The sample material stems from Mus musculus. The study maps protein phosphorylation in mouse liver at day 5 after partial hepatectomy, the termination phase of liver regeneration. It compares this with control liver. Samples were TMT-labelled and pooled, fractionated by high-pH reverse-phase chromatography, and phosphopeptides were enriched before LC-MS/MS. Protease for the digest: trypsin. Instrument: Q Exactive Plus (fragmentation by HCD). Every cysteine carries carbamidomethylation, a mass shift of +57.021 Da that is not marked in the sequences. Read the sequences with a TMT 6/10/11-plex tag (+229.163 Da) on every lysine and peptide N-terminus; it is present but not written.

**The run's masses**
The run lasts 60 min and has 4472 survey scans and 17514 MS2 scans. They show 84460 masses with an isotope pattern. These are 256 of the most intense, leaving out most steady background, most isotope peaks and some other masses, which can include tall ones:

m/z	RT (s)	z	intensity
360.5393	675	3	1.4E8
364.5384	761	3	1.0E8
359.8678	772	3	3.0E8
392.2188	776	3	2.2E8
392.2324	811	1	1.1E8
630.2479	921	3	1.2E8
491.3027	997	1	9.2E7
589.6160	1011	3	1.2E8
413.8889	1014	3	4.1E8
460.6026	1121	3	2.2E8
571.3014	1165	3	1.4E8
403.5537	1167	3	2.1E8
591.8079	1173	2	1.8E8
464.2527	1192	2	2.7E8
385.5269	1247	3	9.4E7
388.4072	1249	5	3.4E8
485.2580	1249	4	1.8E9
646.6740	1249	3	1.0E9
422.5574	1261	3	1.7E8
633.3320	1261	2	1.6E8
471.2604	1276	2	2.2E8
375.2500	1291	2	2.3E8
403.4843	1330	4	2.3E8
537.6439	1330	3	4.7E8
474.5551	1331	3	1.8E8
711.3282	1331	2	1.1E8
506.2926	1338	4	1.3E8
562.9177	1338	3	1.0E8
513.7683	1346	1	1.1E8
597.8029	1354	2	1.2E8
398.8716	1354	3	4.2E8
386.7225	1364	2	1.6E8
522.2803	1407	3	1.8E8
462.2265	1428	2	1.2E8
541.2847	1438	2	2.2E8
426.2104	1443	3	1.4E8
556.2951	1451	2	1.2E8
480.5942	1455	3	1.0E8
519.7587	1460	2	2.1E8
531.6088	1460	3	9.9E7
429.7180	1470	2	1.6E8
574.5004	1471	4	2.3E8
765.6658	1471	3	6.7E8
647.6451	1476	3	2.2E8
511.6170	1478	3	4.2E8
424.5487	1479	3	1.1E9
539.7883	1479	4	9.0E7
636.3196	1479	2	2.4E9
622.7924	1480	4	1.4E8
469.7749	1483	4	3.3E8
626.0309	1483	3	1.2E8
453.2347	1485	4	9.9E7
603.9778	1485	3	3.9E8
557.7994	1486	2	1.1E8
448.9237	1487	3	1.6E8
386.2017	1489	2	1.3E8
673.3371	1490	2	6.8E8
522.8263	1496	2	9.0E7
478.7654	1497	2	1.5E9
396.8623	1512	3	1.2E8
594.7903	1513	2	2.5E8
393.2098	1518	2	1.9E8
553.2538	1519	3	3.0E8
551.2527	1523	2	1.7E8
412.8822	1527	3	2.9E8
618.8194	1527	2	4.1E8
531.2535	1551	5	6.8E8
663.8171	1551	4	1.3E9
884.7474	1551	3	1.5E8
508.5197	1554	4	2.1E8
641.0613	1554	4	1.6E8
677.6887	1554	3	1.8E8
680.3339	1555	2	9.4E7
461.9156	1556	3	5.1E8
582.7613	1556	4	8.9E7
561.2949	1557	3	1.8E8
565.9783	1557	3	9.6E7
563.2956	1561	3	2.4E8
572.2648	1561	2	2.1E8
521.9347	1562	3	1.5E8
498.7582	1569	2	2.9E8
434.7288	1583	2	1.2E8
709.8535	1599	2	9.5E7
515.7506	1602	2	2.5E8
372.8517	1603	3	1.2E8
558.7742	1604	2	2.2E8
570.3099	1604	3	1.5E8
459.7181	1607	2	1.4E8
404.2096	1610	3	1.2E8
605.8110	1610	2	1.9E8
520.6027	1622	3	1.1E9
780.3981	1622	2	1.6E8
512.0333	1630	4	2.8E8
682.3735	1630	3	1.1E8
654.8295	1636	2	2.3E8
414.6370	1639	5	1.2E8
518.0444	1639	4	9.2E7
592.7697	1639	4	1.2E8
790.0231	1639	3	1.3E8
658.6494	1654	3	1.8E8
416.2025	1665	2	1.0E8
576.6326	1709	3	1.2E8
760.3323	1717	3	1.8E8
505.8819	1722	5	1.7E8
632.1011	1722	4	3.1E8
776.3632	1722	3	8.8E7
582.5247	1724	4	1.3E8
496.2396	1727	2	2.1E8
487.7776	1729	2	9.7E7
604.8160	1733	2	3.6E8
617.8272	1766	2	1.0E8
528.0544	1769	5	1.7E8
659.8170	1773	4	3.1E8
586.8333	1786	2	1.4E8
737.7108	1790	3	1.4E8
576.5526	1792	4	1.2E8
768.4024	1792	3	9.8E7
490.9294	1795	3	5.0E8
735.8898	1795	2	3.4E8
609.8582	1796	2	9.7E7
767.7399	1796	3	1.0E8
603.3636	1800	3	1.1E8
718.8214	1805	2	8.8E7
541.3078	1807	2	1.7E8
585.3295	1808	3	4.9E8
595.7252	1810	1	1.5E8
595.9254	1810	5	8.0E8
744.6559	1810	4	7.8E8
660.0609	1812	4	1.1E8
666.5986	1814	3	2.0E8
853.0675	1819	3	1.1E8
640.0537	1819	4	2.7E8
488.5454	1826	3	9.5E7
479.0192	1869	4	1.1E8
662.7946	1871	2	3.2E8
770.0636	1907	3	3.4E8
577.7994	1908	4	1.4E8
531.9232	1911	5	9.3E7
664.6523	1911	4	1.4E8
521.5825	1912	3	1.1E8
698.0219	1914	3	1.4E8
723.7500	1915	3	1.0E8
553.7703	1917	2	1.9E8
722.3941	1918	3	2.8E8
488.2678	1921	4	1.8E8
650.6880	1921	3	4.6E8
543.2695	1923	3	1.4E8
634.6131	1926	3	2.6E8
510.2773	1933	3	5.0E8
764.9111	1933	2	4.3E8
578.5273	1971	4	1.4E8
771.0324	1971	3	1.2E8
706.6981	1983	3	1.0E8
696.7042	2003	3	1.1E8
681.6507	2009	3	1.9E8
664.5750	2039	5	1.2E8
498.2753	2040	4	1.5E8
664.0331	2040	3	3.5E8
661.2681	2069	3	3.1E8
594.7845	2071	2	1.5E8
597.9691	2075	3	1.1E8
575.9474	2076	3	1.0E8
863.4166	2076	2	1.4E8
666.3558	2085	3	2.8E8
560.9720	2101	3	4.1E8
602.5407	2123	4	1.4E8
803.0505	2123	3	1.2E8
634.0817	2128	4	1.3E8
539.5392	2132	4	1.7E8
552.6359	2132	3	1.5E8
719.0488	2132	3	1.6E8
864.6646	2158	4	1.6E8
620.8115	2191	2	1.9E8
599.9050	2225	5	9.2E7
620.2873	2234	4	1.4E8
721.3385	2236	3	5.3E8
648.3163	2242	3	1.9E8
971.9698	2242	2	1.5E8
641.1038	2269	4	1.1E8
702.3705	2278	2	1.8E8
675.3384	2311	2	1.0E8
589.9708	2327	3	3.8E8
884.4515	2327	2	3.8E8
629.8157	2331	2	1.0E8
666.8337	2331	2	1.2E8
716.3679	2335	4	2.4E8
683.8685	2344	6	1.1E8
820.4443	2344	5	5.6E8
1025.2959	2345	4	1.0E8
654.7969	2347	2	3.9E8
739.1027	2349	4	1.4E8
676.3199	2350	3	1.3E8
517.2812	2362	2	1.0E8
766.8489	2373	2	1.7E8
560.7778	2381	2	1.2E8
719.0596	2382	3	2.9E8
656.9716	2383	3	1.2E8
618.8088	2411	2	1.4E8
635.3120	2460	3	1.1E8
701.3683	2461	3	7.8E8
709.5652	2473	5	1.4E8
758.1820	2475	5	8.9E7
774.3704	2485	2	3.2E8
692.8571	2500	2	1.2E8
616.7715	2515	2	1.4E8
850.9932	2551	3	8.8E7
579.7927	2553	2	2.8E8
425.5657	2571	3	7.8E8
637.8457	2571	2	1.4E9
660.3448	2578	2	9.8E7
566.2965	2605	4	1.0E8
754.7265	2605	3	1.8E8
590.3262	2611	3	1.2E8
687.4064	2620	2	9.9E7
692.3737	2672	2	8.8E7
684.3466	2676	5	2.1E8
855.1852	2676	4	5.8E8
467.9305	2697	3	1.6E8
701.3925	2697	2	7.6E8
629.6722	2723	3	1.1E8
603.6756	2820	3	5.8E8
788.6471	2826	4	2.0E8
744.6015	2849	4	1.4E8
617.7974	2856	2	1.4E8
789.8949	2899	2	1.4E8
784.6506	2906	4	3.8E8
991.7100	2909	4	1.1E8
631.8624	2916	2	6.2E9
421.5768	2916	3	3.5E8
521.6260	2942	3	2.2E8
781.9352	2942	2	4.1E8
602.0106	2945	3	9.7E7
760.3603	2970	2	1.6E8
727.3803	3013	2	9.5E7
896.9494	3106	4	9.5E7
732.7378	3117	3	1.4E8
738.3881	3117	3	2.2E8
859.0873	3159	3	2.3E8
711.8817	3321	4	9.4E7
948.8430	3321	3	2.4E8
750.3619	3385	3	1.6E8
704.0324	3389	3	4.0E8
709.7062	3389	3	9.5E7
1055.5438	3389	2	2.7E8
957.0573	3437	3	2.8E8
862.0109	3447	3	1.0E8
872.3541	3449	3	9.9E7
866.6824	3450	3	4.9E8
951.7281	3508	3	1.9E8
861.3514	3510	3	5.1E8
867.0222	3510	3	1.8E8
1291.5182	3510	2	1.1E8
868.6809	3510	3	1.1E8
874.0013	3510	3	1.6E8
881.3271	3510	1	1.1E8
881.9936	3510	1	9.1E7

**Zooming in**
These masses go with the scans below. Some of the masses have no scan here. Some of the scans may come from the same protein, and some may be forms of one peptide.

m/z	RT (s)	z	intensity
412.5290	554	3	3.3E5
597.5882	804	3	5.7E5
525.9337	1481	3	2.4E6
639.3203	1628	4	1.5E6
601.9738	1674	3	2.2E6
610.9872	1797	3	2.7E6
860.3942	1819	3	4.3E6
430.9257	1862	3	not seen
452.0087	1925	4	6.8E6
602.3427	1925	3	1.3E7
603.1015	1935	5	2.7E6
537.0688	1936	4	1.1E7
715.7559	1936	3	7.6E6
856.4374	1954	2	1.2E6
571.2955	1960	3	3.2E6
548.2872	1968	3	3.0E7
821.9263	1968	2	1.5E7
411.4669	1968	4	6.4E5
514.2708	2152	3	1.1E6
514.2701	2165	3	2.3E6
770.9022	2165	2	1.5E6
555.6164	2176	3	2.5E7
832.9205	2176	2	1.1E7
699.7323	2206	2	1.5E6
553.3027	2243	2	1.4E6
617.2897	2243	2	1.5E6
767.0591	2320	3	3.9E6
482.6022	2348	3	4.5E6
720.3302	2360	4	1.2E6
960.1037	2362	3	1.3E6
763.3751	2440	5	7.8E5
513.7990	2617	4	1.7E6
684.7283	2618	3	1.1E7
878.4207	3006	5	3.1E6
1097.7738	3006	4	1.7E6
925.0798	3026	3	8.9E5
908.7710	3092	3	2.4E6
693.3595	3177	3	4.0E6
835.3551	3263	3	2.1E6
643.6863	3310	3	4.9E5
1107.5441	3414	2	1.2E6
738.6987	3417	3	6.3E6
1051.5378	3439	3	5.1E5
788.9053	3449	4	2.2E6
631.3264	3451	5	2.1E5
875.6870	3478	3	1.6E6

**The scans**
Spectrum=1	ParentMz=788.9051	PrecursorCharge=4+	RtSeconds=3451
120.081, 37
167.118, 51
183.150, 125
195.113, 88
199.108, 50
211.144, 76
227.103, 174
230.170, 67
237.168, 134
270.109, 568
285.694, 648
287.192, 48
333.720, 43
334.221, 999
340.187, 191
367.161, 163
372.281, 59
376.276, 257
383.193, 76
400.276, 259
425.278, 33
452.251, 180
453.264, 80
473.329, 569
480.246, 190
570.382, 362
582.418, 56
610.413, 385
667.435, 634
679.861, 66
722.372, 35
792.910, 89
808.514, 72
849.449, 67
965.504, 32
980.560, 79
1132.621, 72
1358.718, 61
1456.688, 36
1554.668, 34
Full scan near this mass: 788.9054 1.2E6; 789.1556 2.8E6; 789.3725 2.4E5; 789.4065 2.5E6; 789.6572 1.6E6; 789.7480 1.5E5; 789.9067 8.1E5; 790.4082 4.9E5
Peptide matches: {"GIPLPTGDT[Phospho]S[Phospho]PEPELLPGDPLPPPK": 0.90}
Annotated peaks: 376.28 [y1 +K] | 473.33 [y2 +P] | 237.17 [y2^2] | 570.38 [y3 +P] | 285.69 [y3^2] | 667.44 [y4 +P] | 334.22 [y4^2] | 287.19 [b1 +G] | 400.28 [b2 +I] | 610.41 [b4 +PL] | 808.51 [b6 +PT] | 980.56 [b8 +GD] | 1554.67 [b12] | 1456.69 [b12-H3PO4] | 372.28 [a2] | 582.42 [a4] | 167.12 [int PP-CO] | 183.15 [int IP-CO] | 195.11 [int PP] | 199.11 [int PT] | 211.14 [int IP] | 227.10 [int PE] | 270.11 [int PGD] | 340.19 [int PEL] | 367.16 [int PGDP] | 383.19 [int LPGD] | 480.25 [int PGDPL] | 230.17 [intact tag]

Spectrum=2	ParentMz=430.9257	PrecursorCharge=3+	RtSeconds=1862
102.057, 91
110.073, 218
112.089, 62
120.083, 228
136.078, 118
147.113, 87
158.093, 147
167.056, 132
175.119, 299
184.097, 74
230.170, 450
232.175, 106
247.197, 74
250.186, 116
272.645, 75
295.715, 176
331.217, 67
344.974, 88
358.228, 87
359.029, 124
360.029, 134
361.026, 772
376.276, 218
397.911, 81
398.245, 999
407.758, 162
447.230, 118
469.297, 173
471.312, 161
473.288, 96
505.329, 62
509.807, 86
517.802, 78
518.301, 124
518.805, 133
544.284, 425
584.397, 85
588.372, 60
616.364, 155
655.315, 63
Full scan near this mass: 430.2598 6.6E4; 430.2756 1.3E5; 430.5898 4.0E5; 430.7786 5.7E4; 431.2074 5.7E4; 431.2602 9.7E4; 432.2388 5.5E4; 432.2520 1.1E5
Peptide matches: unidentified

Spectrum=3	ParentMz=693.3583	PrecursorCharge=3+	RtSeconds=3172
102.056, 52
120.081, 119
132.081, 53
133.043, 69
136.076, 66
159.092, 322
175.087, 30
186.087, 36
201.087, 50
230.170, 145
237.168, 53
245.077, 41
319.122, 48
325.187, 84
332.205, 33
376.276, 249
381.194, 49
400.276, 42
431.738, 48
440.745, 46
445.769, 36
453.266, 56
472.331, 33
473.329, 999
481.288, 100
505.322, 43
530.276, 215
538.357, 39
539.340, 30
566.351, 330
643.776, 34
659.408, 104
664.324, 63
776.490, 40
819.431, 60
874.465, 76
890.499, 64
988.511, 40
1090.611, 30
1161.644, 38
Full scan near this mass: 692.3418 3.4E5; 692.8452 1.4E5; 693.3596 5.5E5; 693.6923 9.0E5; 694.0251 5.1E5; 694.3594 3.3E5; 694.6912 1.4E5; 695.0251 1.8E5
Peptide matches: {"PGS[Phospho]LPLNAEACWPK": 0.99}
Annotated peaks: 376.28 [y1 +K] | 473.33 [y2 +P] | 237.17 [y2^2] | 659.41 [y3 +W] | 819.43 [y4 +C] | 664.32 [b4] | 874.47 [b6 +PL] | 988.51 [b7 +N] | 453.27 [b3-H3PO4] | 566.35 [b4-H3PO4] | 776.49 [b6-H3PO4] | 1090.61 [b9-H3PO4] | 1161.64 [b10-H3PO4] | 186.09 [int NA] | 201.09 [int AE] | 325.19 [int PLN] | 102.06 [imm(E)] | 133.04 [imm(C(cam))] | 159.09 [imm(W)] | 230.17 [intact tag]

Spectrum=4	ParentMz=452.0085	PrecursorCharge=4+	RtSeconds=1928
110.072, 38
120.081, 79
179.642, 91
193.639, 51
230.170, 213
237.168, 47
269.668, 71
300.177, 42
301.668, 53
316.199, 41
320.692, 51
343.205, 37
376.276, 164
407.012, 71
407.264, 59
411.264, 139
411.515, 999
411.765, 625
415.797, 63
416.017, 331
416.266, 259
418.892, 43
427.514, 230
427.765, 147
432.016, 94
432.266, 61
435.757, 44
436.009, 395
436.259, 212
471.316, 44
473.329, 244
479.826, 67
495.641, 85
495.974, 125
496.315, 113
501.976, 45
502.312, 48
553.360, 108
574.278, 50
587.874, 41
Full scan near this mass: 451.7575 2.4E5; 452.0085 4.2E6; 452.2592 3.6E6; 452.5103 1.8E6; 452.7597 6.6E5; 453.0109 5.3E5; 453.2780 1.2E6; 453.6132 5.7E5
Peptide matches: {"RM[Oxidation]S[Phospho]FQKPK": 0.99}
Annotated peaks: 376.28 [y1 +K] | 473.33 [y2 +P] | 237.17 [y2^2] | 415.80 [y3^2 +K] | 479.83 [y4^2 +Q] | 553.36 [y5^2 +F] | 193.64 [b1^2 +R] | 471.32 [y4-NH3^2] | 587.87 [y6-H3PO4^2] | 301.67 [b3-H3PO4^2] | 427.51 [parent-H3PO4^4] | 436.01 [parent-CH4SO^4] | 120.08 [imm(F)] | 230.17 [intact tag] | 427.77 [parent-H3PO4^4 iso1] | 436.26 [parent-CH4SO^4 iso1]

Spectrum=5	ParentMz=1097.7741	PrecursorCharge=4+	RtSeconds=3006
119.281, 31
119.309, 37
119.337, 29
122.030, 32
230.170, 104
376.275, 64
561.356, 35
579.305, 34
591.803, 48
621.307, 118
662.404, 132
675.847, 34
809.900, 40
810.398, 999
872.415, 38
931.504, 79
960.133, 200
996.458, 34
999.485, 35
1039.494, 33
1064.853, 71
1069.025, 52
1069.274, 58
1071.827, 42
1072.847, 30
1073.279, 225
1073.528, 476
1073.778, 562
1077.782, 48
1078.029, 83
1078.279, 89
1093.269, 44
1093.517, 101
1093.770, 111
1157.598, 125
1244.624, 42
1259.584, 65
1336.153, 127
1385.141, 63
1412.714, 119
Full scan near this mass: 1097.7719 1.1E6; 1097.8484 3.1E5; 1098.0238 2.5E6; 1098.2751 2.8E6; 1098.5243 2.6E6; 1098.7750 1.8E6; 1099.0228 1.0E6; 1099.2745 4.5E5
Peptide matches: {"FEDYLREPAPGDPGCGPEELRPPS[Phospho]PASPEGPDTGQK": 0.85}
Annotated peaks: 376.28 [y1 +K] | 561.36 [y3 +GQ] | 662.40 [y4 +T] | 931.50 [y7 +GPD] | 1157.60 [y9 +PE] | 579.31 [y9^2] | 1244.62 [y10 +S] | 1412.71 [y12 +PA] | 1385.14 [y24^2] | 621.31 [b3 +FED] | 591.80 [b7^2] | 675.85 [b9^2 +PA] | 810.40 [b12^2 +PGD] | 872.42 [b21^3] | 1336.15 [y24-H3PO4^2] | 1073.28 [parent-H3PO4^4] | 1093.27 [parent-H2O^4] | 1093.52 [parent-NH3^4] | 230.17 [intact tag] | 1073.53 [parent-H3PO4^4 iso1] | 1073.78 [parent-H3PO4^4 iso2] | 1093.77 [parent-NH3^4 iso1]

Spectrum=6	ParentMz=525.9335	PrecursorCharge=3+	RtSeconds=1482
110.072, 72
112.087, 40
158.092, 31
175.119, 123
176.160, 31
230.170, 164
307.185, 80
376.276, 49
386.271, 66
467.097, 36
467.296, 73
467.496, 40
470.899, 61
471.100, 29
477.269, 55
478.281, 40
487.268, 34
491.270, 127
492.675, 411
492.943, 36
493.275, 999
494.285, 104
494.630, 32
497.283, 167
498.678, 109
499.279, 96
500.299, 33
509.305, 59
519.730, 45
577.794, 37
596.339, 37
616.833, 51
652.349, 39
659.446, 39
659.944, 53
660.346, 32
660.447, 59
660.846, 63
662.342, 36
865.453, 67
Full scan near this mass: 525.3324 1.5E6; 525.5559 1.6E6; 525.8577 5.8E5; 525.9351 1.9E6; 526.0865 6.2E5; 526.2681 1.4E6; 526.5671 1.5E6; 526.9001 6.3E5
Peptide matches: {"S[Phospho]ASRPAAEPPGAR": 0.45, "SAS[Phospho]RPAAEPPGAR": 0.40}
Annotated peaks under the best match: 175.12 [y1 +R] | 497.28 [y5] | 865.45 [y9] | 158.09 [y1-NH3] | 307.19 [b4-H3PO4^2] | 491.27 [b8-H3PO4^2] | 616.83 [b11-H3PO4^2] | 652.35 [b12-H3PO4^2] | 493.28 [parent-H3PO4^3] | 112.09 [imm(R-NH3)] | 230.17 [intact tag]

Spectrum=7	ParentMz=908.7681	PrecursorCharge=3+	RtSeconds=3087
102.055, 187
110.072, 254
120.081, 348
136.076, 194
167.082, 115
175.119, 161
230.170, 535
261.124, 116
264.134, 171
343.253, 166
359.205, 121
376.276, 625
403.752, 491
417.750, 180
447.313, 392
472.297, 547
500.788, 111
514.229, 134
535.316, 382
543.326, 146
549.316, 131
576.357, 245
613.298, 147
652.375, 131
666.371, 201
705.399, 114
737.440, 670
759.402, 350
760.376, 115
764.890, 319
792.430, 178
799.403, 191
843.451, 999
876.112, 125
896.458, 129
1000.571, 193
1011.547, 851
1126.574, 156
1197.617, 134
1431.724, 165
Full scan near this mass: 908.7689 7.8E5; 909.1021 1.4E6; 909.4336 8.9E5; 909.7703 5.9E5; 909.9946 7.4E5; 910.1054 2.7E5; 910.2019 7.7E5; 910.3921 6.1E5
Peptide matches: {"LEPVS[Phospho]PPS[Phospho]PPHADPELELAPSR": 0.99}
Annotated peaks: 175.12 [y1 +R] | 359.21 [y3 +PS] | 543.33 [y5 +LA] | 1011.55 [y9] | 1126.57 [y10 +D] | 1197.62 [y11 +A] | 1431.72 [y13 +PH] | 764.89 [y14^2 +P] | 343.25 [b1 +L] | 472.30 [b2 +E] | 799.40 [y15-H3PO4^2] | 896.46 [y17-H3PO4^2] | 737.44 [b5-H3PO4] | 876.11 [parent-H3PO4^3] | 102.06 [imm(E)] | 110.07 [imm(H)] | 230.17 [intact tag]

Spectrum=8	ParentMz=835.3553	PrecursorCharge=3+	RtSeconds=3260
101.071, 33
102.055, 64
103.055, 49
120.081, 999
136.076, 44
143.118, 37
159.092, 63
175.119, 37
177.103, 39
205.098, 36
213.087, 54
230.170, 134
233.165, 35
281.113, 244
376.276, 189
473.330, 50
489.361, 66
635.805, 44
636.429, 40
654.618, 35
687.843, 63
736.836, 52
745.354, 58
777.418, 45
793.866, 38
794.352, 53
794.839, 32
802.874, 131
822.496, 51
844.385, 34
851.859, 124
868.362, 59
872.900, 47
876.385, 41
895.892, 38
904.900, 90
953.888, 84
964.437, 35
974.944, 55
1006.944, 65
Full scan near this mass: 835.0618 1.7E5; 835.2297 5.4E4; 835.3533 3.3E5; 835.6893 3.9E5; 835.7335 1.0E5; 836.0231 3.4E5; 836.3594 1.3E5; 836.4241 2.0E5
Peptide matches: {"KEES[Phospho]EESDDDM[Oxidation]GFGLFD": 0.80, "KEESEES[Phospho]DDDM[Oxidation]GFGLFD": 0.20}
Annotated peaks under the best match: 281.11 [y2 +FD] | 635.81 [b6^2] | 736.84 [b8^2 +SD] | 794.35 [b9^2 +D] | 851.86 [b10^2 +D] | 953.89 [b12^2 +M[Oxidation]G] | 687.84 [b8-H3PO4^2] | 745.35 [b9-H3PO4^2] | 802.87 [b10-H3PO4^2] | 876.39 [b11-H3PO4^2] | 904.90 [b12-H3PO4^2] | 1006.94 [b14-H3PO4^2] | 177.10 [int GF-CO] | 205.10 [int GF] | 102.06 [imm(E)] | 120.08 [imm(F)] | 230.17 [intact tag]

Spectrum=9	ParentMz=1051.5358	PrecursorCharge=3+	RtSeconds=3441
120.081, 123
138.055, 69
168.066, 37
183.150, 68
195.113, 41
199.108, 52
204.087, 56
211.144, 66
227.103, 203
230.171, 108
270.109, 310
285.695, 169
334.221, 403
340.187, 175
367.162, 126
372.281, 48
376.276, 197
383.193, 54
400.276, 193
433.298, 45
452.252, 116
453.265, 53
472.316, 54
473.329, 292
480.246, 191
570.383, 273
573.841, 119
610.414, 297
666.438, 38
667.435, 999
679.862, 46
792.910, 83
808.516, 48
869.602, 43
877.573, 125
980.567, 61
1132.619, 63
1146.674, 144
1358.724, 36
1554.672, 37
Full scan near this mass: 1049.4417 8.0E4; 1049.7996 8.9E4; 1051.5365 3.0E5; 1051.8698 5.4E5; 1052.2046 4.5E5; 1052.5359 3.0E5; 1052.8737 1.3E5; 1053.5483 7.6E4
The same neutral mass as scan 1, in a different charge state and at about the same time. The peaks in common include that scan's b8, b12, y1, y2, y3, y3^2, y4 and y4^2.
Peptide matches: {"GIPLPTGDT[Phospho]S[Phospho]PEPELLPGDPLPPPK": 0.90}
Annotated peaks: 376.28 [y1 +K] | 473.33 [y2 +P] | 570.38 [y3 +P] | 285.70 [y3^2] | 667.44 [y4 +P] | 334.22 [y4^2] | 877.57 [y6 +PL] | 1146.67 [y9 +PGD] | 573.84 [y9^2] | 400.28 [b2 +GI] | 610.41 [b4 +PL] | 808.52 [b6 +PT] | 980.57 [b8 +GD] | 1554.67 [b12] | 372.28 [a2] | 183.15 [int IP-CO] | 195.11 [int PP] | 199.11 [int PT] | 211.14 [int IP] | 227.10 [int PE] | 270.11 [int PGD] | 340.19 [int PEL] | 367.16 [int PGDP] | 383.19 [int LPGD] | 480.25 [int PGDPL] | 230.17 [intact tag]

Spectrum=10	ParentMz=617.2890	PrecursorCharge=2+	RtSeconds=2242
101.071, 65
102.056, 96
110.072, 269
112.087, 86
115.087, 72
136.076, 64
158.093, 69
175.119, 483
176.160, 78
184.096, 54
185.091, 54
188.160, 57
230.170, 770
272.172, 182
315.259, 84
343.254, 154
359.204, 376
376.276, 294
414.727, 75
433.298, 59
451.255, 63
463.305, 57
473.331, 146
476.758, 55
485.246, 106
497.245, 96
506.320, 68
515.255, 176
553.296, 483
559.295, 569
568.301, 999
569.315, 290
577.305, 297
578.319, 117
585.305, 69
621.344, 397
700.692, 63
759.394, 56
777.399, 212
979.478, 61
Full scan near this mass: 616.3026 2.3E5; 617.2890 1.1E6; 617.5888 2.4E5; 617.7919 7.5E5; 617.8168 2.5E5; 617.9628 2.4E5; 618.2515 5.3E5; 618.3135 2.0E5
Peptide matches: {"LYDSS[Phospho]PSR": 0.90, "LYDS[Phospho]SPSR": 0.05}
Annotated peaks under the best match: 175.12 [y1 +R] | 359.20 [y3 +PS] | 343.25 [b1 +L] | 506.32 [b2 +Y] | 621.34 [b3 +D] | 158.09 [y1-NH3] | 515.26 [y5-H3PO4] | 777.40 [b5-H3PO4] | 315.26 [a1] | 568.30 [parent-H3PO4^2] | 112.09 [imm(R-NH3)] | 136.08 [imm(Y)] | 230.17 [intact tag]

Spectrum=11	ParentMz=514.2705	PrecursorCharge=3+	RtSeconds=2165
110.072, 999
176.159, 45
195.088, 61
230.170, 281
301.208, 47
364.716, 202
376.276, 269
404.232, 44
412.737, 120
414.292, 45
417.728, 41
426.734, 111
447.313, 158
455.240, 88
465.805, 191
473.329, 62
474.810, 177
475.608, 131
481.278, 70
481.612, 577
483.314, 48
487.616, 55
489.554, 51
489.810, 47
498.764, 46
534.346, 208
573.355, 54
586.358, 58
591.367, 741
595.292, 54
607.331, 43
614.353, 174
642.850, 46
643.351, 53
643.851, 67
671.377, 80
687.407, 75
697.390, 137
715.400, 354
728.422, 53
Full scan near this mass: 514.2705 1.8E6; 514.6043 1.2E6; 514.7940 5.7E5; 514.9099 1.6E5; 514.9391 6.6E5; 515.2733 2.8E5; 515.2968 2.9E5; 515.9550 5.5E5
Peptide matches: {"ALS[Phospho]MTHGSAK": 0.98}
Annotated peaks: 376.28 [y1 +K] | 447.31 [y2 +A] | 534.35 [y3 +S] | 591.37 [y4 +G] | 728.42 [y5 +H] | 364.72 [y5^2] | 301.21 [b1 +A] | 414.29 [b2 +L] | 573.36 [y4-H2O] | 483.31 [b3-H3PO4] | 614.35 [b4-H3PO4] | 715.40 [b5-H3PO4] | 426.73 [b6-H3PO4^2] | 455.24 [b7-H3PO4^2] | 498.76 [b8-H3PO4^2] | 481.61 [parent-H3PO4^3] | 195.09 [int HG] | 110.07 [imm(H)] | 230.17 [intact tag]

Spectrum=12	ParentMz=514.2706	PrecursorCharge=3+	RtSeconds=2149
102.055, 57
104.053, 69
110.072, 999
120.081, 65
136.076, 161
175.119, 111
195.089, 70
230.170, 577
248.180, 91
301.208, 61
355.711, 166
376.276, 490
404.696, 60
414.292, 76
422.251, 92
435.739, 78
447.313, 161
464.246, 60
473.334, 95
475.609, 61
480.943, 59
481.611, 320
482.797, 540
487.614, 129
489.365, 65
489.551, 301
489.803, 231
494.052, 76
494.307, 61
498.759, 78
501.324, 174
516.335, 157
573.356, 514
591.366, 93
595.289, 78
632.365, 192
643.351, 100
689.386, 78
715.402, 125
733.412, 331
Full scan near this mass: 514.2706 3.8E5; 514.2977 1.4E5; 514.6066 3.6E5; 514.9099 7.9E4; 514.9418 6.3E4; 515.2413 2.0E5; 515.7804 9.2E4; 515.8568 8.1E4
Same precursor as scan 11 and at about the same time. A modification may sit on another residue here, which would move the fragments between the two sites. The peaks in common include scan 11's b1, b2, y1 and y2.
Peptide matches: {"ALSMTHGS[Phospho]AK": 0.99}
Annotated peaks: 376.28 [y1 +K] | 447.31 [y2 +A] | 404.70 [y5^2 +HGS[Phospho]] | 301.21 [b1 +A] | 414.29 [b2 +L] | 501.32 [b3 +S] | 632.37 [b4 +M] | 733.41 [b5 +T] | 435.74 [b6^2 +H] | 464.25 [b7^2 +G] | 516.34 [y3-H3PO4] | 573.36 [y4-H3PO4] | 355.71 [y5-H3PO4^2] | 715.40 [b5-H2O] | 498.76 [b8-H3PO4^2] | 481.61 [parent-H3PO4^3] | 195.09 [int HG] | 104.05 [imm(M)] | 110.07 [imm(H)] | 230.17 [intact tag]

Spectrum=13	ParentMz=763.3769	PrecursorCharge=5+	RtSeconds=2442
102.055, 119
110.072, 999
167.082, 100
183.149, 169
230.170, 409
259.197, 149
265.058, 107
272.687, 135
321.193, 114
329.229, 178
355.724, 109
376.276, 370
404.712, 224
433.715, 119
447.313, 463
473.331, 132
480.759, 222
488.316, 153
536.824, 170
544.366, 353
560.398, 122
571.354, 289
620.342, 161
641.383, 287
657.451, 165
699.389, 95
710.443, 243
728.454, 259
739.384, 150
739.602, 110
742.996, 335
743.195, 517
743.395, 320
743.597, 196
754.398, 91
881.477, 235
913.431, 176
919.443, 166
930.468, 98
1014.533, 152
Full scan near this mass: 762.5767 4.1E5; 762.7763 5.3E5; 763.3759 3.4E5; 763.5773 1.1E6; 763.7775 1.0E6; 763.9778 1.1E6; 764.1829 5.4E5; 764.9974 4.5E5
Peptide matches: {"RPFTNDHSLDEGM[Oxidation]GLVHSNTATEHIPS[Phospho]PAK": 0.55}
Annotated peaks: 376.28 [y1 +K] | 447.31 [y2 +A] | 544.37 [y3 +P] | 272.69 [y3^2] | 404.71 [y5^2 +PS[Phospho]] | 480.76 [b6^2] | 710.44 [y5-H3PO4] | 355.72 [y5-H3PO4^2] | 102.06 [imm(E)] | 110.07 [imm(H)] | 230.17 [intact tag]

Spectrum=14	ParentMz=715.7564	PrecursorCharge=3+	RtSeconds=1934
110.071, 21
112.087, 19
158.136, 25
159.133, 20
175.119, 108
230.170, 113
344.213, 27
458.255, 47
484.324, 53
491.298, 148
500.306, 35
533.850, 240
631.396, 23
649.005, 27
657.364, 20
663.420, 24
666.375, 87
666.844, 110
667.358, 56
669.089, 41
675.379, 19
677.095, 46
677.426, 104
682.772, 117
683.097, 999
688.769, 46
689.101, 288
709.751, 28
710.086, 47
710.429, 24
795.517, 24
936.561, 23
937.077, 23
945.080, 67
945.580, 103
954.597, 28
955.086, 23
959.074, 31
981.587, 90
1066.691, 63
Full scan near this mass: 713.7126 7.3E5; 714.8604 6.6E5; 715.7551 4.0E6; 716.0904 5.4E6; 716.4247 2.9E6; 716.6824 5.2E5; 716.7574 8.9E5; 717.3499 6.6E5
Peptide matches: {"NNPKS[Phospho]PQKPIVR": 0.90}
Annotated peaks: 175.12 [y1 +R] | 484.32 [y4 +PIV] | 1066.69 [y7 +PQK] | 533.85 [y7^2] | 344.21 [b1 +N] | 458.26 [b2 +N] | 795.52 [y10-H3PO4^2] | 981.59 [b5-H3PO4] | 491.30 [b5-H3PO4^2] | 937.08 [b11-H3PO4^2] | 683.10 [parent-H3PO4^3] | 709.75 [parent-H2O^3] | 710.09 [parent-NH3^3] | 112.09 [imm(R-NH3)] | 230.17 [intact tag]

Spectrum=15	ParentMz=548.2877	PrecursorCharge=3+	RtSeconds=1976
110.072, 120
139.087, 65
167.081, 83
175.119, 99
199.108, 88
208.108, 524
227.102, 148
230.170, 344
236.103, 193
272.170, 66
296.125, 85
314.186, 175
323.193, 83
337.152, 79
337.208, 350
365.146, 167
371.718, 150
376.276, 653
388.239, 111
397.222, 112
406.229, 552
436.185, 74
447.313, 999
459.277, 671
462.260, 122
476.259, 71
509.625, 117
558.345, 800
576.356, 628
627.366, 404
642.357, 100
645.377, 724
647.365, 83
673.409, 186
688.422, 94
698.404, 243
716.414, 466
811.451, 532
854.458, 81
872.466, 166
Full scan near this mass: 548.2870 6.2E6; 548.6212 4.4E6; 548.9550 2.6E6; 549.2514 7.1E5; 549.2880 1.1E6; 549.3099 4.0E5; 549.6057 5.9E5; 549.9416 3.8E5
Peptide matches: {"SAAVSASS[Phospho]PEAK": 0.95}
Annotated peaks: 376.28 [y1 +K] | 447.31 [y2 +A] | 576.36 [y3 +E] | 673.41 [y4 +P] | 337.21 [y4^2] | 388.24 [b2 +SA] | 459.28 [b3 +A] | 558.35 [b4 +V] | 645.38 [b5 +S] | 716.41 [b6 +A] | 371.72 [y5-H3PO4^2] | 627.37 [b5-H2O] | 698.40 [b6-H2O] | 872.47 [b8-H3PO4] | 688.42 [a6] | 199.11 [int PE-CO] | 227.10 [int PE] | 230.17 [intact tag]

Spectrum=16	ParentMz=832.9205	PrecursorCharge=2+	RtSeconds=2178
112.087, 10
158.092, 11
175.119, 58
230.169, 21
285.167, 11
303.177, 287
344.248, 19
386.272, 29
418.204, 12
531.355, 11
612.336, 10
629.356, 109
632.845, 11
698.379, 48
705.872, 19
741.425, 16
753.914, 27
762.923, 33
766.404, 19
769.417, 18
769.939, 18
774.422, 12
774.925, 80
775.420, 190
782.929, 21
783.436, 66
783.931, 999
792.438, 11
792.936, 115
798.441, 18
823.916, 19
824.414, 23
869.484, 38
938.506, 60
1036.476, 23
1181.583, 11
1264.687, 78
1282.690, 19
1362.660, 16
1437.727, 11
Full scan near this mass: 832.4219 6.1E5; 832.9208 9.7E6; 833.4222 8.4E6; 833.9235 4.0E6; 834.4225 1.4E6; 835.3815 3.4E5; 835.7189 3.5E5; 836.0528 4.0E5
Peptide matches: {"RQDS[Phospho]AGPILDGAR": 0.99}
Annotated peaks: 175.12 [y1 +R] | 303.18 [y3 +GA] | 418.20 [y4 +D] | 741.43 [y7 +PIL] | 798.44 [y8 +G] | 869.48 [y9 +A] | 1036.48 [y10 +S[Phospho]] | 386.27 [b1 +R] | 629.36 [b3 +QD] | 1362.66 [b10] | 158.09 [y1-NH3] | 285.17 [y3-H2O] | 938.51 [y10-H3PO4] | 1181.58 [y12-H3PO4] | 612.34 [b3-NH3] | 698.38 [b4-H3PO4] | 769.42 [b5-H3PO4] | 1264.69 [b10-H3PO4] | 632.85 [b10-H3PO4^2] | 783.93 [parent-H3PO4^2] | 823.92 [parent-H2O^2] | 112.09 [imm(R-NH3)] | 230.17 [intact tag] | 824.41 [parent-H2O^2 iso1]

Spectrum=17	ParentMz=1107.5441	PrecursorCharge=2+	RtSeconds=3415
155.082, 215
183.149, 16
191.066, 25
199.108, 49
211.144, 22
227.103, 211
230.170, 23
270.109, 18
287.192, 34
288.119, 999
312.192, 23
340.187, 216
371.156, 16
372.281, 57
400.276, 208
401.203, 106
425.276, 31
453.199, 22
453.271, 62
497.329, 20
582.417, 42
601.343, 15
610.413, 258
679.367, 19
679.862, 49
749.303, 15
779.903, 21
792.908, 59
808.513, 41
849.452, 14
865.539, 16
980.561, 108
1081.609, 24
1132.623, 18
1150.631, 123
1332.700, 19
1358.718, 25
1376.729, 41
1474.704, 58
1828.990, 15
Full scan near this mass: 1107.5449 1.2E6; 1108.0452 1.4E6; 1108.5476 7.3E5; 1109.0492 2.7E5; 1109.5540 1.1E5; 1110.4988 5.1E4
Compared with scan 9, this peptide measures about 938.51 Da lighter. Recurring here: scan 9's b2, b4, b6 and b8.
Peptide matches: {"GIPLPTGDTS[Phospho]PEPELLPGD": 0.99}
Annotated peaks: 191.07 [y2 +GD] | 288.12 [y3 +P] | 401.20 [y4 +L] | 287.19 [b1 +G] | 400.28 [b2 +I] | 497.33 [b3 +P] | 610.41 [b4 +L] | 808.51 [b6 +PT] | 865.54 [b7 +G] | 980.56 [b8 +D] | 1081.61 [b9 +T] | 1474.70 [b12 +S[Phospho]PE] | 270.11 [y3-H2O] | 1150.63 [b10-H3PO4] | 1376.73 [b12-H3PO4] | 1828.99 [b16-H3PO4] | 372.28 [a2] | 582.42 [a4] | 155.08 [int PG] | 183.15 [int IP-CO] | 199.11 [int PT] | 211.14 [int IP] | 227.10 [int PE] | 312.19 [int LPT] | 340.19 [int PEL] | 371.16 [int PTGD] | 453.20 [int PEPE] | 453.27 [int PELL] | 679.37 [int PEPELL] | 230.17 [intact tag]

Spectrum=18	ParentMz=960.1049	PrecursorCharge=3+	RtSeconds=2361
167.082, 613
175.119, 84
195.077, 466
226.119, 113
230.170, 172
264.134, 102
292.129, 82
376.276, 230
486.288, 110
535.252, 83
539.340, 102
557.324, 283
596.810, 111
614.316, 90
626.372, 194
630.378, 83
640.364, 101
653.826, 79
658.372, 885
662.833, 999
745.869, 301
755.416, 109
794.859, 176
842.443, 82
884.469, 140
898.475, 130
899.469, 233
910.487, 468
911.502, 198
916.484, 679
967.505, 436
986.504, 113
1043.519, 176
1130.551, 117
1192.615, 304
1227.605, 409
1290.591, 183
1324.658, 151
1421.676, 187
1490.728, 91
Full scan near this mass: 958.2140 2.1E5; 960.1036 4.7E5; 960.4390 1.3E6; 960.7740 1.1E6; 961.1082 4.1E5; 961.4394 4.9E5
Peptide matches: {"GQAATPET[Phospho]PQPS[Phospho]PPSGSGSESYK": 0.99}
Annotated peaks: 376.28 [y1 +K] | 539.34 [y2 +Y] | 626.37 [y3 +S] | 842.44 [y5 +SE] | 899.47 [y6 +G] | 986.50 [y7 +S] | 1043.52 [y8 +G] | 1130.55 [y9 +S] | 1227.61 [y10 +P] | 1324.66 [y11 +P] | 662.83 [y11^2] | 794.86 [y13^2 +PS[Phospho]] | 486.29 [b3 +GQA] | 557.32 [b4 +A] | 658.37 [b5 +T] | 884.47 [b7 +PE] | 1290.59 [b10 +T[Phospho]PQ] | 653.83 [y11-H2O^2] | 1490.73 [y13-H3PO4] | 745.87 [y13-H3PO4^2] | 640.36 [b5-H2O] | 967.51 [b8-H3PO4] | 1192.62 [b10-H3PO4] | 630.38 [a5] | 226.12 [int PQ] | 230.17 [intact tag]

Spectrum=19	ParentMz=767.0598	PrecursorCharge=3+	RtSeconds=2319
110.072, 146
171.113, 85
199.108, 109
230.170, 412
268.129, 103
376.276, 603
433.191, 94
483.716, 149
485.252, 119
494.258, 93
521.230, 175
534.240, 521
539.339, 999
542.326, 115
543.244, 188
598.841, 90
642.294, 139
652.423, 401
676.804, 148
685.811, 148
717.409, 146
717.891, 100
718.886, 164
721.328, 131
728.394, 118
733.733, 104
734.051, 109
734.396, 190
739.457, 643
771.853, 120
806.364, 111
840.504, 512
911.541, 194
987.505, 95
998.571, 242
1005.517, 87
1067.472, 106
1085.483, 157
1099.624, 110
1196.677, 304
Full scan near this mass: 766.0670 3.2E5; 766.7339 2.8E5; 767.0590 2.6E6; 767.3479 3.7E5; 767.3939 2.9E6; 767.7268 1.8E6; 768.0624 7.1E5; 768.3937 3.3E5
Peptide matches: {"RSSSSS[Phospho]TTPTSATSLYK": 0.55, "RSSSSSTT[Phospho]PTSATSLYK": 0.20, "RSSSSST[Phospho]TPTSATSLYK": 0.10}
Annotated peaks under the best match: 376.28 [y1 +K] | 539.34 [y2 +Y] | 652.42 [y3 +L] | 739.46 [y4 +S] | 840.50 [y5 +T] | 911.54 [y6 +A] | 998.57 [y7 +S] | 1099.62 [y8 +T] | 1196.68 [y9 +P] | 598.84 [y9^2] | 734.40 [b5] | 542.33 [b3-H2O] | 1005.52 [b8-H3PO4] | 1085.48 [b8-H2O] | 543.24 [b8-H2O^2] | 642.29 [b10-H2O^2] | 685.81 [b11-H2O^2] | 721.33 [b12-H2O^2] | 771.85 [b13-H2O^2] | 171.11 [int TP-CO] | 199.11 [int TP] | 230.17 [intact tag]

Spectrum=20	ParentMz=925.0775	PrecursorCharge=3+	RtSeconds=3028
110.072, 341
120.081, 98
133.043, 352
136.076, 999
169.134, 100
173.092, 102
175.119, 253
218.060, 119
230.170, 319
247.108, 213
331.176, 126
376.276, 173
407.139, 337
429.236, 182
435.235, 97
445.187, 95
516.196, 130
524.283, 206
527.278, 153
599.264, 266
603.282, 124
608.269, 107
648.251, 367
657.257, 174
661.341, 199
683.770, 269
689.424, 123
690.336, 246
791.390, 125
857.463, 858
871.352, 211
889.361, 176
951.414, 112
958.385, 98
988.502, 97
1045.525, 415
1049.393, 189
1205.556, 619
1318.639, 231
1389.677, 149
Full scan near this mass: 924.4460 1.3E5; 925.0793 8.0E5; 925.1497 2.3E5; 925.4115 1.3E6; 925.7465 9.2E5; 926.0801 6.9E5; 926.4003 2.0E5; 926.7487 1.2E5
Peptide matches: {"NNS[Phospho]YTCYTAAICGMPVHTTFR": 0.99}
Annotated peaks: 175.12 [y1 +R] | 524.28 [y4 +TTF] | 661.34 [y5 +H] | 331.18 [y5^2] | 857.46 [y7 +PV] | 429.24 [y7^2] | 988.50 [y8 +M] | 1045.53 [y9 +G] | 1205.56 [y10 +C] | 603.28 [y10^2] | 1318.64 [y11 +I] | 1389.68 [y12 +A] | 889.36 [b5] | 1049.39 [b6 +C] | 527.28 [b3-H3PO4] | 690.34 [b4-H3PO4] | 791.39 [b5-H3PO4] | 871.35 [b5-H2O] | 951.41 [b6-H3PO4] | 173.09 [int TA] | 218.06 [int CG] | 435.24 [int PVHT] | 110.07 [imm(H)] | 120.08 [imm(F)] | 133.04 [imm(C(cam))] | 136.08 [imm(Y)] | 230.17 [intact tag]

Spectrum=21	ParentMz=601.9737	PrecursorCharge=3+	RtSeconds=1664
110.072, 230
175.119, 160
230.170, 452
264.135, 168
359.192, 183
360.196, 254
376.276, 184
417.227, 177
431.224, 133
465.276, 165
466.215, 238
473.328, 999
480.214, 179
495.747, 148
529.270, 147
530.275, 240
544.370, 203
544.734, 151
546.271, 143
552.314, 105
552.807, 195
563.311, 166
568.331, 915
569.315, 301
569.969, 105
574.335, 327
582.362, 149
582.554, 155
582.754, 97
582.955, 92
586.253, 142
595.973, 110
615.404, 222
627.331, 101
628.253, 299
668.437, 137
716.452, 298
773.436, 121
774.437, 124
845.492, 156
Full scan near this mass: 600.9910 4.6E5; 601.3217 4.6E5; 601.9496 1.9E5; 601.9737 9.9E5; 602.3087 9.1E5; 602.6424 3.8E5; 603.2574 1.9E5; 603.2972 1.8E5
Peptide matches: {"S[Phospho]SSGPPHETAAPK": 0.50, "SS[Phospho]SGPPHETAAPK": 0.25, "SSS[Phospho]GPPHETAAPK": 0.20}
Annotated peaks under the best match: 376.28 [y1 +K] | 473.33 [y2 +P] | 544.37 [y3 +A] | 615.40 [y4 +A] | 716.45 [y5 +T] | 845.49 [y6 +E] | 628.25 [b4] | 480.21 [b7^2 +PPH] | 544.73 [b8^2 +E] | 530.28 [b4-H3PO4] | 627.33 [b5-H3PO4] | 431.22 [b7-H3PO4^2] | 495.75 [b8-H3PO4^2] | 546.27 [b9-H3PO4^2] | 586.25 [b9-H2O^2] | 569.32 [parent-H3PO4^3] | 595.97 [parent-H2O^3] | 110.07 [imm(H)] | 230.17 [intact tag]

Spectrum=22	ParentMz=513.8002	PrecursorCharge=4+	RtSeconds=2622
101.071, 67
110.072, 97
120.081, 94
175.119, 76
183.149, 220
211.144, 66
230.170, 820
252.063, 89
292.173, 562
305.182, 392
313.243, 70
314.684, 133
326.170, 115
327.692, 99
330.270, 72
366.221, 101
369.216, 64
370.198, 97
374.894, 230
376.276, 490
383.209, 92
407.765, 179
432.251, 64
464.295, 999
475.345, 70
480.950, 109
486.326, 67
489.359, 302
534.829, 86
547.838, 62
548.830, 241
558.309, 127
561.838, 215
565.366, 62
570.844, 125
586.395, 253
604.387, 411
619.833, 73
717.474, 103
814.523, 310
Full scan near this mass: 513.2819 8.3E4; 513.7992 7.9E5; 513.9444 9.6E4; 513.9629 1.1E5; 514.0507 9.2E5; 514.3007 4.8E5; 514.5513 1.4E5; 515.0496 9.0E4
Peptide matches: {"ASTS[Phospho]PQKPLDLK": 0.70, "AS[Phospho]TSPQKPLDLK": 0.20, "AST[Phospho]SPQKPLDLK": 0.10}
Annotated peaks under the best match: 376.28 [y1 +K] | 489.36 [y2 +L] | 604.39 [y3 +D] | 717.47 [y4 +L] | 814.52 [y5 +P] | 407.77 [y5^2] | 586.40 [y6^2 +K] | 619.83 [b7^2] | 558.31 [b4-H3PO4] | 570.84 [b7-H3PO4^2] | 326.17 [int PLD] | 101.07 [imm(Q)] | 230.17 [intact tag]

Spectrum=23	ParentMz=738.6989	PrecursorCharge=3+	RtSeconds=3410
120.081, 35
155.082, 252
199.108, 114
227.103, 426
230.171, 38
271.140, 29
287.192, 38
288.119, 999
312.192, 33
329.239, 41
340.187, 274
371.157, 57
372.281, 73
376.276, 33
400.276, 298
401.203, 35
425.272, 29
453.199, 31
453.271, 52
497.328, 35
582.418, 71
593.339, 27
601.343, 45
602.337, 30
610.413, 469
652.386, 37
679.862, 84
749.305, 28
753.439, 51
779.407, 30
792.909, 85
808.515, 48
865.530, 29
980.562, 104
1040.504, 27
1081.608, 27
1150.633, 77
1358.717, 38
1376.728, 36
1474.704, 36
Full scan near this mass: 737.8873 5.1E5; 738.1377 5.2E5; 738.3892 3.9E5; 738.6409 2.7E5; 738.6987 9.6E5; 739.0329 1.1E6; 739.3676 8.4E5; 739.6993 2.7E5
Same neutral mass as scan 17, in a different charge state and at about the same time. Recurring here: that scan's b4, b6, b7, b8, b9, b12, y3 and y4.
Peptide matches: {"GIPLPTGDTS[Phospho]PEPELLPGD": 0.98}
Annotated peaks: 288.12 [y3 +PGD] | 401.20 [y4 +L] | 287.19 [b1 +G] | 400.28 [b2 +I] | 497.33 [b3 +P] | 610.41 [b4 +L] | 808.52 [b6 +PT] | 865.53 [b7 +G] | 980.56 [b8 +D] | 1081.61 [b9 +T] | 1474.70 [b12 +S[Phospho]PE] | 1150.63 [b10-H3PO4] | 1376.73 [b12-H3PO4] | 372.28 [a2] | 582.42 [a4] | 155.08 [int PG] | 199.11 [int PT] | 227.10 [int PE] | 312.19 [int LPT] | 340.19 [int PEL] | 371.16 [int PTGD] | 453.20 [int PEPE] | 453.27 [int PELL] | 230.17 [intact tag]

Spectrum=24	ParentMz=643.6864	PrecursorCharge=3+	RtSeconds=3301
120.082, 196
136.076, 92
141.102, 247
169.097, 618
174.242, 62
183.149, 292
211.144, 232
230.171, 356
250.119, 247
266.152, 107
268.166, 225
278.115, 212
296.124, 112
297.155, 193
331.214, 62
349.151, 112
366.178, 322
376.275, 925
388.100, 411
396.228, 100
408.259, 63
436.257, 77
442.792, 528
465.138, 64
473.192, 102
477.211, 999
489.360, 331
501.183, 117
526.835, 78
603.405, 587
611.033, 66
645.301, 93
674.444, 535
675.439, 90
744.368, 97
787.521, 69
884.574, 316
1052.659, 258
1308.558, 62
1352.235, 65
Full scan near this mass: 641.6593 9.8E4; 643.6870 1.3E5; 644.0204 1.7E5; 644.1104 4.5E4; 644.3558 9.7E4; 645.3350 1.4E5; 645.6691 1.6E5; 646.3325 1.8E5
Peptide matches: unknown

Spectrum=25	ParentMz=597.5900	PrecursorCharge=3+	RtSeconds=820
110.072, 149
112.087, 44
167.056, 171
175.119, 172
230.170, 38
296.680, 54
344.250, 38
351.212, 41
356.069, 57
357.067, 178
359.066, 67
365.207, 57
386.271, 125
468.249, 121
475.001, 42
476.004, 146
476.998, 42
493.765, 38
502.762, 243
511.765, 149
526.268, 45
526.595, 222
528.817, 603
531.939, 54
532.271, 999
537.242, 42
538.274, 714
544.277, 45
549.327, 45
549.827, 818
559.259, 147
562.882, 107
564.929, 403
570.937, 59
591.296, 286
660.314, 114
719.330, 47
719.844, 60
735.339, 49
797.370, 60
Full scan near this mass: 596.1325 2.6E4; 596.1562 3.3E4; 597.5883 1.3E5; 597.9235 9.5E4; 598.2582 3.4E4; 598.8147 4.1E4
Peptide matches: no confident match

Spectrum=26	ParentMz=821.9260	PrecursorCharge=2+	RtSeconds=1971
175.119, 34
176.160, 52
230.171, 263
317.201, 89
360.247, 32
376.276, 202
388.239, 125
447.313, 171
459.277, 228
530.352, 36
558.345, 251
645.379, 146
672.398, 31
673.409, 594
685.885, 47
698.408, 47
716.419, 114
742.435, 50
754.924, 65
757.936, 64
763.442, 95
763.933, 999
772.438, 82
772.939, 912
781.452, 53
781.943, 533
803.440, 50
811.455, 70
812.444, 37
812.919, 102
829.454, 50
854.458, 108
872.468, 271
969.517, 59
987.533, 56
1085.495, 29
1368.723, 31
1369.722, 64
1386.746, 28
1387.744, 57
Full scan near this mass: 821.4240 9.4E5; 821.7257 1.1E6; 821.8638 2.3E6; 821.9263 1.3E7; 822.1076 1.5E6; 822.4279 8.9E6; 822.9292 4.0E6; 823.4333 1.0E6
The same neutral mass as scan 15, at another charge and at about the same time. The peaks in common include scan 15's b2, b3, b4, b5, b6, y1, y2 and y4.
Peptide matches: {"SAAVSASS[Phospho]PEAK": 0.99}
Annotated peaks: 376.28 [y1 +K] | 447.31 [y2 +A] | 673.41 [y4 +PE] | 317.20 [b1 +S] | 388.24 [b2 +A] | 459.28 [b3 +A] | 558.35 [b4 +V] | 645.38 [b5 +S] | 716.42 [b6 +A] | 803.44 [b7 +S] | 742.44 [y5-H3PO4] | 829.45 [y6-H3PO4] | 987.53 [y8-H3PO4] | 698.41 [b6-H2O] | 872.47 [b8-H3PO4] | 969.52 [b9-H3PO4] | 360.25 [a2] | 530.35 [a4] | 772.94 [parent-H3PO4^2] | 812.92 [parent-H2O^2] | 230.17 [intact tag]

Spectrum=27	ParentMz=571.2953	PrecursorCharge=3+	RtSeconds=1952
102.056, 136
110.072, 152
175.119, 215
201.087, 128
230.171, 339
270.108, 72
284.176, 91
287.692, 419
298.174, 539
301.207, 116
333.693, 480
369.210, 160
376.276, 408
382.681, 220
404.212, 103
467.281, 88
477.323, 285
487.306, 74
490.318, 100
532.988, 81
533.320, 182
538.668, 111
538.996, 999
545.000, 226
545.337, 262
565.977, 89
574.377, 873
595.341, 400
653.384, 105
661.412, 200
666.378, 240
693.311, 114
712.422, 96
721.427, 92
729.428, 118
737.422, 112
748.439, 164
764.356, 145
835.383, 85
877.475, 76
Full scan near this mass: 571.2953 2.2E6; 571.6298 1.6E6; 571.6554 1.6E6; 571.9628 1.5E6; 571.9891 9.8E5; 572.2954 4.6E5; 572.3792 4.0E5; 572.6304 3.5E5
Peptide matches: {"APS[Phospho]QAAESSPTK": 0.99}
Annotated peaks: 376.28 [y1 +K] | 477.32 [y2 +T] | 574.38 [y3 +P] | 287.69 [y3^2] | 661.41 [y4 +S] | 748.44 [y5 +S] | 877.48 [y6 +E] | 301.21 [b1 +A] | 693.31 [b4 +PS[Phospho]Q] | 764.36 [b5 +A] | 835.38 [b6 +A] | 467.28 [b3-H3PO4] | 595.34 [b4-H3PO4] | 666.38 [b5-H3PO4] | 201.09 [int AE] | 102.06 [imm(E)] | 230.17 [intact tag]

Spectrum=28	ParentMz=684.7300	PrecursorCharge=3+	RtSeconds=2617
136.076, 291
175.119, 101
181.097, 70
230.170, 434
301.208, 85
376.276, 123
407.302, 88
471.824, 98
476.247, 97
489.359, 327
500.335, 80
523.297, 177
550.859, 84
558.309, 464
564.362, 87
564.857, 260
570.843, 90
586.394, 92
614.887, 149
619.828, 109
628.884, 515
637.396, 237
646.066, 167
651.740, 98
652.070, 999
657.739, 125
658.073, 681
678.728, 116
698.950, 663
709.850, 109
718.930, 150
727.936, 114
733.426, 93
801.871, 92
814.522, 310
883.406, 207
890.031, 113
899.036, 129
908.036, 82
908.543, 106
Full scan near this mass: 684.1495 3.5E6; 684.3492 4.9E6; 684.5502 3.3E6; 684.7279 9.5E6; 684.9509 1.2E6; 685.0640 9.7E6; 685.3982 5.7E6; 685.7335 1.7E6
Peptide matches: {"ASTS[Phospho]PQKPLDLK": 0.85, "AS[Phospho]TSPQKPLDLK": 0.10, "AST[Phospho]SPQKPLDLK": 0.05}
Annotated peaks under the best match: 376.28 [y1 +K] | 489.36 [y2 +L] | 814.52 [y5 +PLD] | 586.39 [y6^2 +K] | 698.95 [y8^2 +PQ] | 301.21 [b1 +A] | 619.83 [b7^2] | 558.31 [b4-H3PO4] | 570.84 [b7-H3PO4^2] | 733.43 [b10-H3PO4^2] | 652.07 [parent-H3PO4^3] | 678.73 [parent-H2O^3] | 908.54 [int PQKPLD] | 230.17 [intact tag]

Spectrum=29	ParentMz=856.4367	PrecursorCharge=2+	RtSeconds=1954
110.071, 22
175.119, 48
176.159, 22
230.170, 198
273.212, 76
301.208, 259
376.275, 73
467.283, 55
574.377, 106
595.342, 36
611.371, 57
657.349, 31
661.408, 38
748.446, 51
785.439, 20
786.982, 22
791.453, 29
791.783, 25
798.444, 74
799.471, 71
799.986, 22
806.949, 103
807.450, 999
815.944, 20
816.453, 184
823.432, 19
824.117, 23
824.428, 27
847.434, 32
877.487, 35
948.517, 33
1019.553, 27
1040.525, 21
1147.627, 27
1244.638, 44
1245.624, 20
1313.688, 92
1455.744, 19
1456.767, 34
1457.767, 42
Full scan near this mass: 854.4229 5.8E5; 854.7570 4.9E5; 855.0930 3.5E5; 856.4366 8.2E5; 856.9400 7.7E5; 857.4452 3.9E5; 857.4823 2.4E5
Same neutral mass as scan 27, at another charge and at about the same time. Recurring here: scan 27's b1, y1, y3, y4, y5 and y6.
Peptide matches: {"APS[Phospho]QAAESSPTK": 0.99}
Annotated peaks: 376.28 [y1 +K] | 574.38 [y3 +PT] | 661.41 [y4 +S] | 748.45 [y5 +S] | 877.49 [y6 +E] | 948.52 [y7 +A] | 1019.55 [y8 +A] | 1147.63 [y9 +Q] | 301.21 [b1 +A] | 1313.69 [y11-H3PO4] | 657.35 [y11-H3PO4^2] | 467.28 [b3-H3PO4] | 595.34 [b4-H3PO4] | 1040.53 [b9-H3PO4] | 273.21 [a1] | 807.45 [parent-H3PO4^2] | 847.43 [parent-H2O^2] | 230.17 [intact tag]

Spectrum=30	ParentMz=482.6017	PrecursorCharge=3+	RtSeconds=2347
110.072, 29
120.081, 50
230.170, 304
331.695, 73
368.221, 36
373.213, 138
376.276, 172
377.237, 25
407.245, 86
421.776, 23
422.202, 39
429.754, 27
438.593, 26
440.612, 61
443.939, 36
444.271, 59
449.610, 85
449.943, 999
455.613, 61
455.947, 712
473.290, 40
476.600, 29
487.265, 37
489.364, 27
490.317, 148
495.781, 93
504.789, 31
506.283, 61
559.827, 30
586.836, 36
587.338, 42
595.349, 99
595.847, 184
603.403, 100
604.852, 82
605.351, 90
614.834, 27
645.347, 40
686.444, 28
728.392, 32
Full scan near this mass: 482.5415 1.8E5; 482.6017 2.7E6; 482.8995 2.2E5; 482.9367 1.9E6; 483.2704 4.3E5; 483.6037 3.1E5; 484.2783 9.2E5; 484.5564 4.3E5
Peptide matches: {"FERT[Phospho]LNK": 0.99}
Annotated peaks: 376.28 [y1 +K] | 490.32 [y2 +N] | 603.40 [y3 +L] | 377.24 [b1 +F] | 506.28 [b2 +E] | 331.70 [b3^2 +R] | 422.20 [b4^2 +T[Phospho]] | 473.29 [y2-NH3] | 686.44 [y4-H3PO4] | 421.78 [y5-H3PO4^2] | 373.21 [b4-H3PO4^2] | 429.75 [b5-H3PO4^2] | 449.94 [parent-H3PO4^3] | 476.60 [parent-H2O^3] | 120.08 [imm(F)] | 230.17 [intact tag]

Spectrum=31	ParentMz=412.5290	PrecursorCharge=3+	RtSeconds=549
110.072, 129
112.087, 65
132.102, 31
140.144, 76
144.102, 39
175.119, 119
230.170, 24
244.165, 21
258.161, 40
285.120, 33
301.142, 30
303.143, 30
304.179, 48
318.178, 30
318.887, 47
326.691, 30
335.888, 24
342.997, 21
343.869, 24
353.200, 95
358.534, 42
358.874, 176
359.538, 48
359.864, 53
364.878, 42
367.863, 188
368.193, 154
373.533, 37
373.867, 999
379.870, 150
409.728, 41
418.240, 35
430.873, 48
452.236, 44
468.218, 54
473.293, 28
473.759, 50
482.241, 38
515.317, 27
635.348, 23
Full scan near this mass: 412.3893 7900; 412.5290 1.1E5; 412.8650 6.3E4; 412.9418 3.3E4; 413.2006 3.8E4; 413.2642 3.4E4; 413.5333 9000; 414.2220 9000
Peptide matches: unknown

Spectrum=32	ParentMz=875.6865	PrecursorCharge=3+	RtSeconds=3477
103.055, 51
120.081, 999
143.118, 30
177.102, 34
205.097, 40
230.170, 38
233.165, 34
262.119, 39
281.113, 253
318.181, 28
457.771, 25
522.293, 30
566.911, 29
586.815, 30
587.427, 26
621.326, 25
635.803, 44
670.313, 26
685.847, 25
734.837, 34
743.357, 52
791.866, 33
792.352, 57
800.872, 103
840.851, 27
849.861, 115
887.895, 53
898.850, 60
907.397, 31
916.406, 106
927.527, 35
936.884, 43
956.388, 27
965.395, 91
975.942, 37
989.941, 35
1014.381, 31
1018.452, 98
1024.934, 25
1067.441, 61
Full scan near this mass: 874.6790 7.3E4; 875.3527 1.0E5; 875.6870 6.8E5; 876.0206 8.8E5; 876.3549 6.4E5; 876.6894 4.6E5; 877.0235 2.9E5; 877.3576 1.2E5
Peptide matches: no confident match

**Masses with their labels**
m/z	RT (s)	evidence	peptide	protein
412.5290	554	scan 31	no label	-
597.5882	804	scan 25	no label	-
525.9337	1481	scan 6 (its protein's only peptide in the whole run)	S[Phospho]ASRPAAEPPGAR (site uncertain)	Fam171a2 (rests on one peptide)
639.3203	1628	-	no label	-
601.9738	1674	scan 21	S[Phospho]SSGPPHETAAPK (site uncertain)	Ncor2
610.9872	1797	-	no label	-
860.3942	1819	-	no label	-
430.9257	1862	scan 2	no label	-
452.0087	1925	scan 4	RM[Oxidation]S[Phospho]FQKPK	Oxr1
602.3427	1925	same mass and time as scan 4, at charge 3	RM[Oxidation]S[Phospho]FQKPK	Oxr1
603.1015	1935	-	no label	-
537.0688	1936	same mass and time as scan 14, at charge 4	NNPKS[Phospho]PQKPIVR	Braf
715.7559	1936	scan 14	NNPKS[Phospho]PQKPIVR	Braf
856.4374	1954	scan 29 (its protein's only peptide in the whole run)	APS[Phospho]QAAESSPTK	Reps2 (rests on one peptide)
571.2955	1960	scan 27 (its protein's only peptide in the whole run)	APS[Phospho]QAAESSPTK	Reps2 (rests on one peptide)
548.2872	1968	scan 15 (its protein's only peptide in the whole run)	SAAVSASS[Phospho]PEAK	Msh6 (rests on one peptide)
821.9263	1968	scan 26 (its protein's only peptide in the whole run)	SAAVSASS[Phospho]PEAK	Msh6 (rests on one peptide)
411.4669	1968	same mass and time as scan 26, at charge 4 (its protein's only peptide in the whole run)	SAAVSASS[Phospho]PEAK	Msh6 (rests on one peptide)
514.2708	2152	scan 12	ALSMTHGS[Phospho]AK	Slc20a2
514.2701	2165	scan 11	ALS[Phospho]MTHGSAK	Slc20a2
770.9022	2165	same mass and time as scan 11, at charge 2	ALS[Phospho]MTHGSAK	Slc20a2
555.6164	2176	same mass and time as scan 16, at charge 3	RQDS[Phospho]AGPILDGAR	Cgnl1
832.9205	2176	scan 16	RQDS[Phospho]AGPILDGAR	Cgnl1
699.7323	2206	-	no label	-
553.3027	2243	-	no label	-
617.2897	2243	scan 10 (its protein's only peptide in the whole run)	LYDSS[Phospho]PSR (site uncertain)	Zc3h12c (rests on one peptide)
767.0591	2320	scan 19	RSSSSS[Phospho]TTPTSATSLYK (site uncertain)	Cgnl1
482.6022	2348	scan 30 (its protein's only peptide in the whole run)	FERT[Phospho]LNK	Eva1a (rests on one peptide)
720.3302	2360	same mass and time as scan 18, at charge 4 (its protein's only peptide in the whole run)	GQAATPET[Phospho]PQPS[Phospho]PPSGSGSESYK	Hnf4a (rests on one peptide)
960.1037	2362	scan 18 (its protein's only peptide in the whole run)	GQAATPET[Phospho]PQPS[Phospho]PPSGSGSESYK	Hnf4a (rests on one peptide)
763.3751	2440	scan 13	RPFTNDHSLDEGM[Oxidation]GLVHSNTATEHIPS[Phospho]PAK (uncertain)	Hmgcs1, if the peptide is right
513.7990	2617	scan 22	ASTS[Phospho]PQKPLDLK (site uncertain)	Ncor2
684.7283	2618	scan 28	ASTS[Phospho]PQKPLDLK (site uncertain)	Ncor2
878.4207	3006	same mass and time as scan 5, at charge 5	FEDYLREPAPGDPGCGPEELRPPS[Phospho]PASPEGPDTGQK	Oxr1
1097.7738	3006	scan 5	FEDYLREPAPGDPGCGPEELRPPS[Phospho]PASPEGPDTGQK	Oxr1
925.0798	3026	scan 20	NNS[Phospho]YTCYTAAICGMPVHTTFR	Slc20a2
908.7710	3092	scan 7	LEPVS[Phospho]PPS[Phospho]PPHADPELELAPSR	Ncor2
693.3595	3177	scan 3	PGS[Phospho]LPLNAEACWPK	Hmgcs1
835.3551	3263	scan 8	KEES[Phospho]EESDDDM[Oxidation]GFGLFD (site uncertain)	Rplp2
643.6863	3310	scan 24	no label	-
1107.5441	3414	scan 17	GIPLPTGDTS[Phospho]PEPELLPGD	Eif3g
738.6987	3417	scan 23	GIPLPTGDTS[Phospho]PEPELLPGD	Eif3g
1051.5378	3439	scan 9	GIPLPTGDT[Phospho]S[Phospho]PEPELLPGDPLPPPK	Eif3g
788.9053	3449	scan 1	GIPLPTGDT[Phospho]S[Phospho]PEPELLPGDPLPPPK	Eif3g
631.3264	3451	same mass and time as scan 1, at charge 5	GIPLPTGDT[Phospho]S[Phospho]PEPELLPGDPLPPPK	Eif3g
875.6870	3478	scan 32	no label	-

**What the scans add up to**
- Scans 1, 9, 17 and 23: 2 peptides of Eukaryotic translation initiation factor 3 subunit G (Eif3g, Q9Z1D1). These scans cover residues 33-57 of its 320 residues.
- Scans 4 and 5: 2 peptides of Oxidation resistance protein 1 (Oxr1, E9Q0A7). These scans cover residues 36-71 and 81-88 of its 832 residues.
- Scans 7, 21, 22 and 28: 3 peptides of Nuclear receptor corepressor 2 (Ncor2, Q9WU42). These scans cover residues 145-166, 952-963 and 1265-1277 of its 2472 residues.
- Scans 11, 12 and 20: 2 peptides of Sodium-dependent phosphate transporter 2 (Slc20a2, Q80UP8). These scans cover residues 314-323 and 383-403 of its 656 residues.
- Scans 16 and 19: 2 peptides of Cingulin-like protein 1 (Cgnl1, Q6AW69). These scans cover residues 281-293 and 296-312 of its 1297 residues.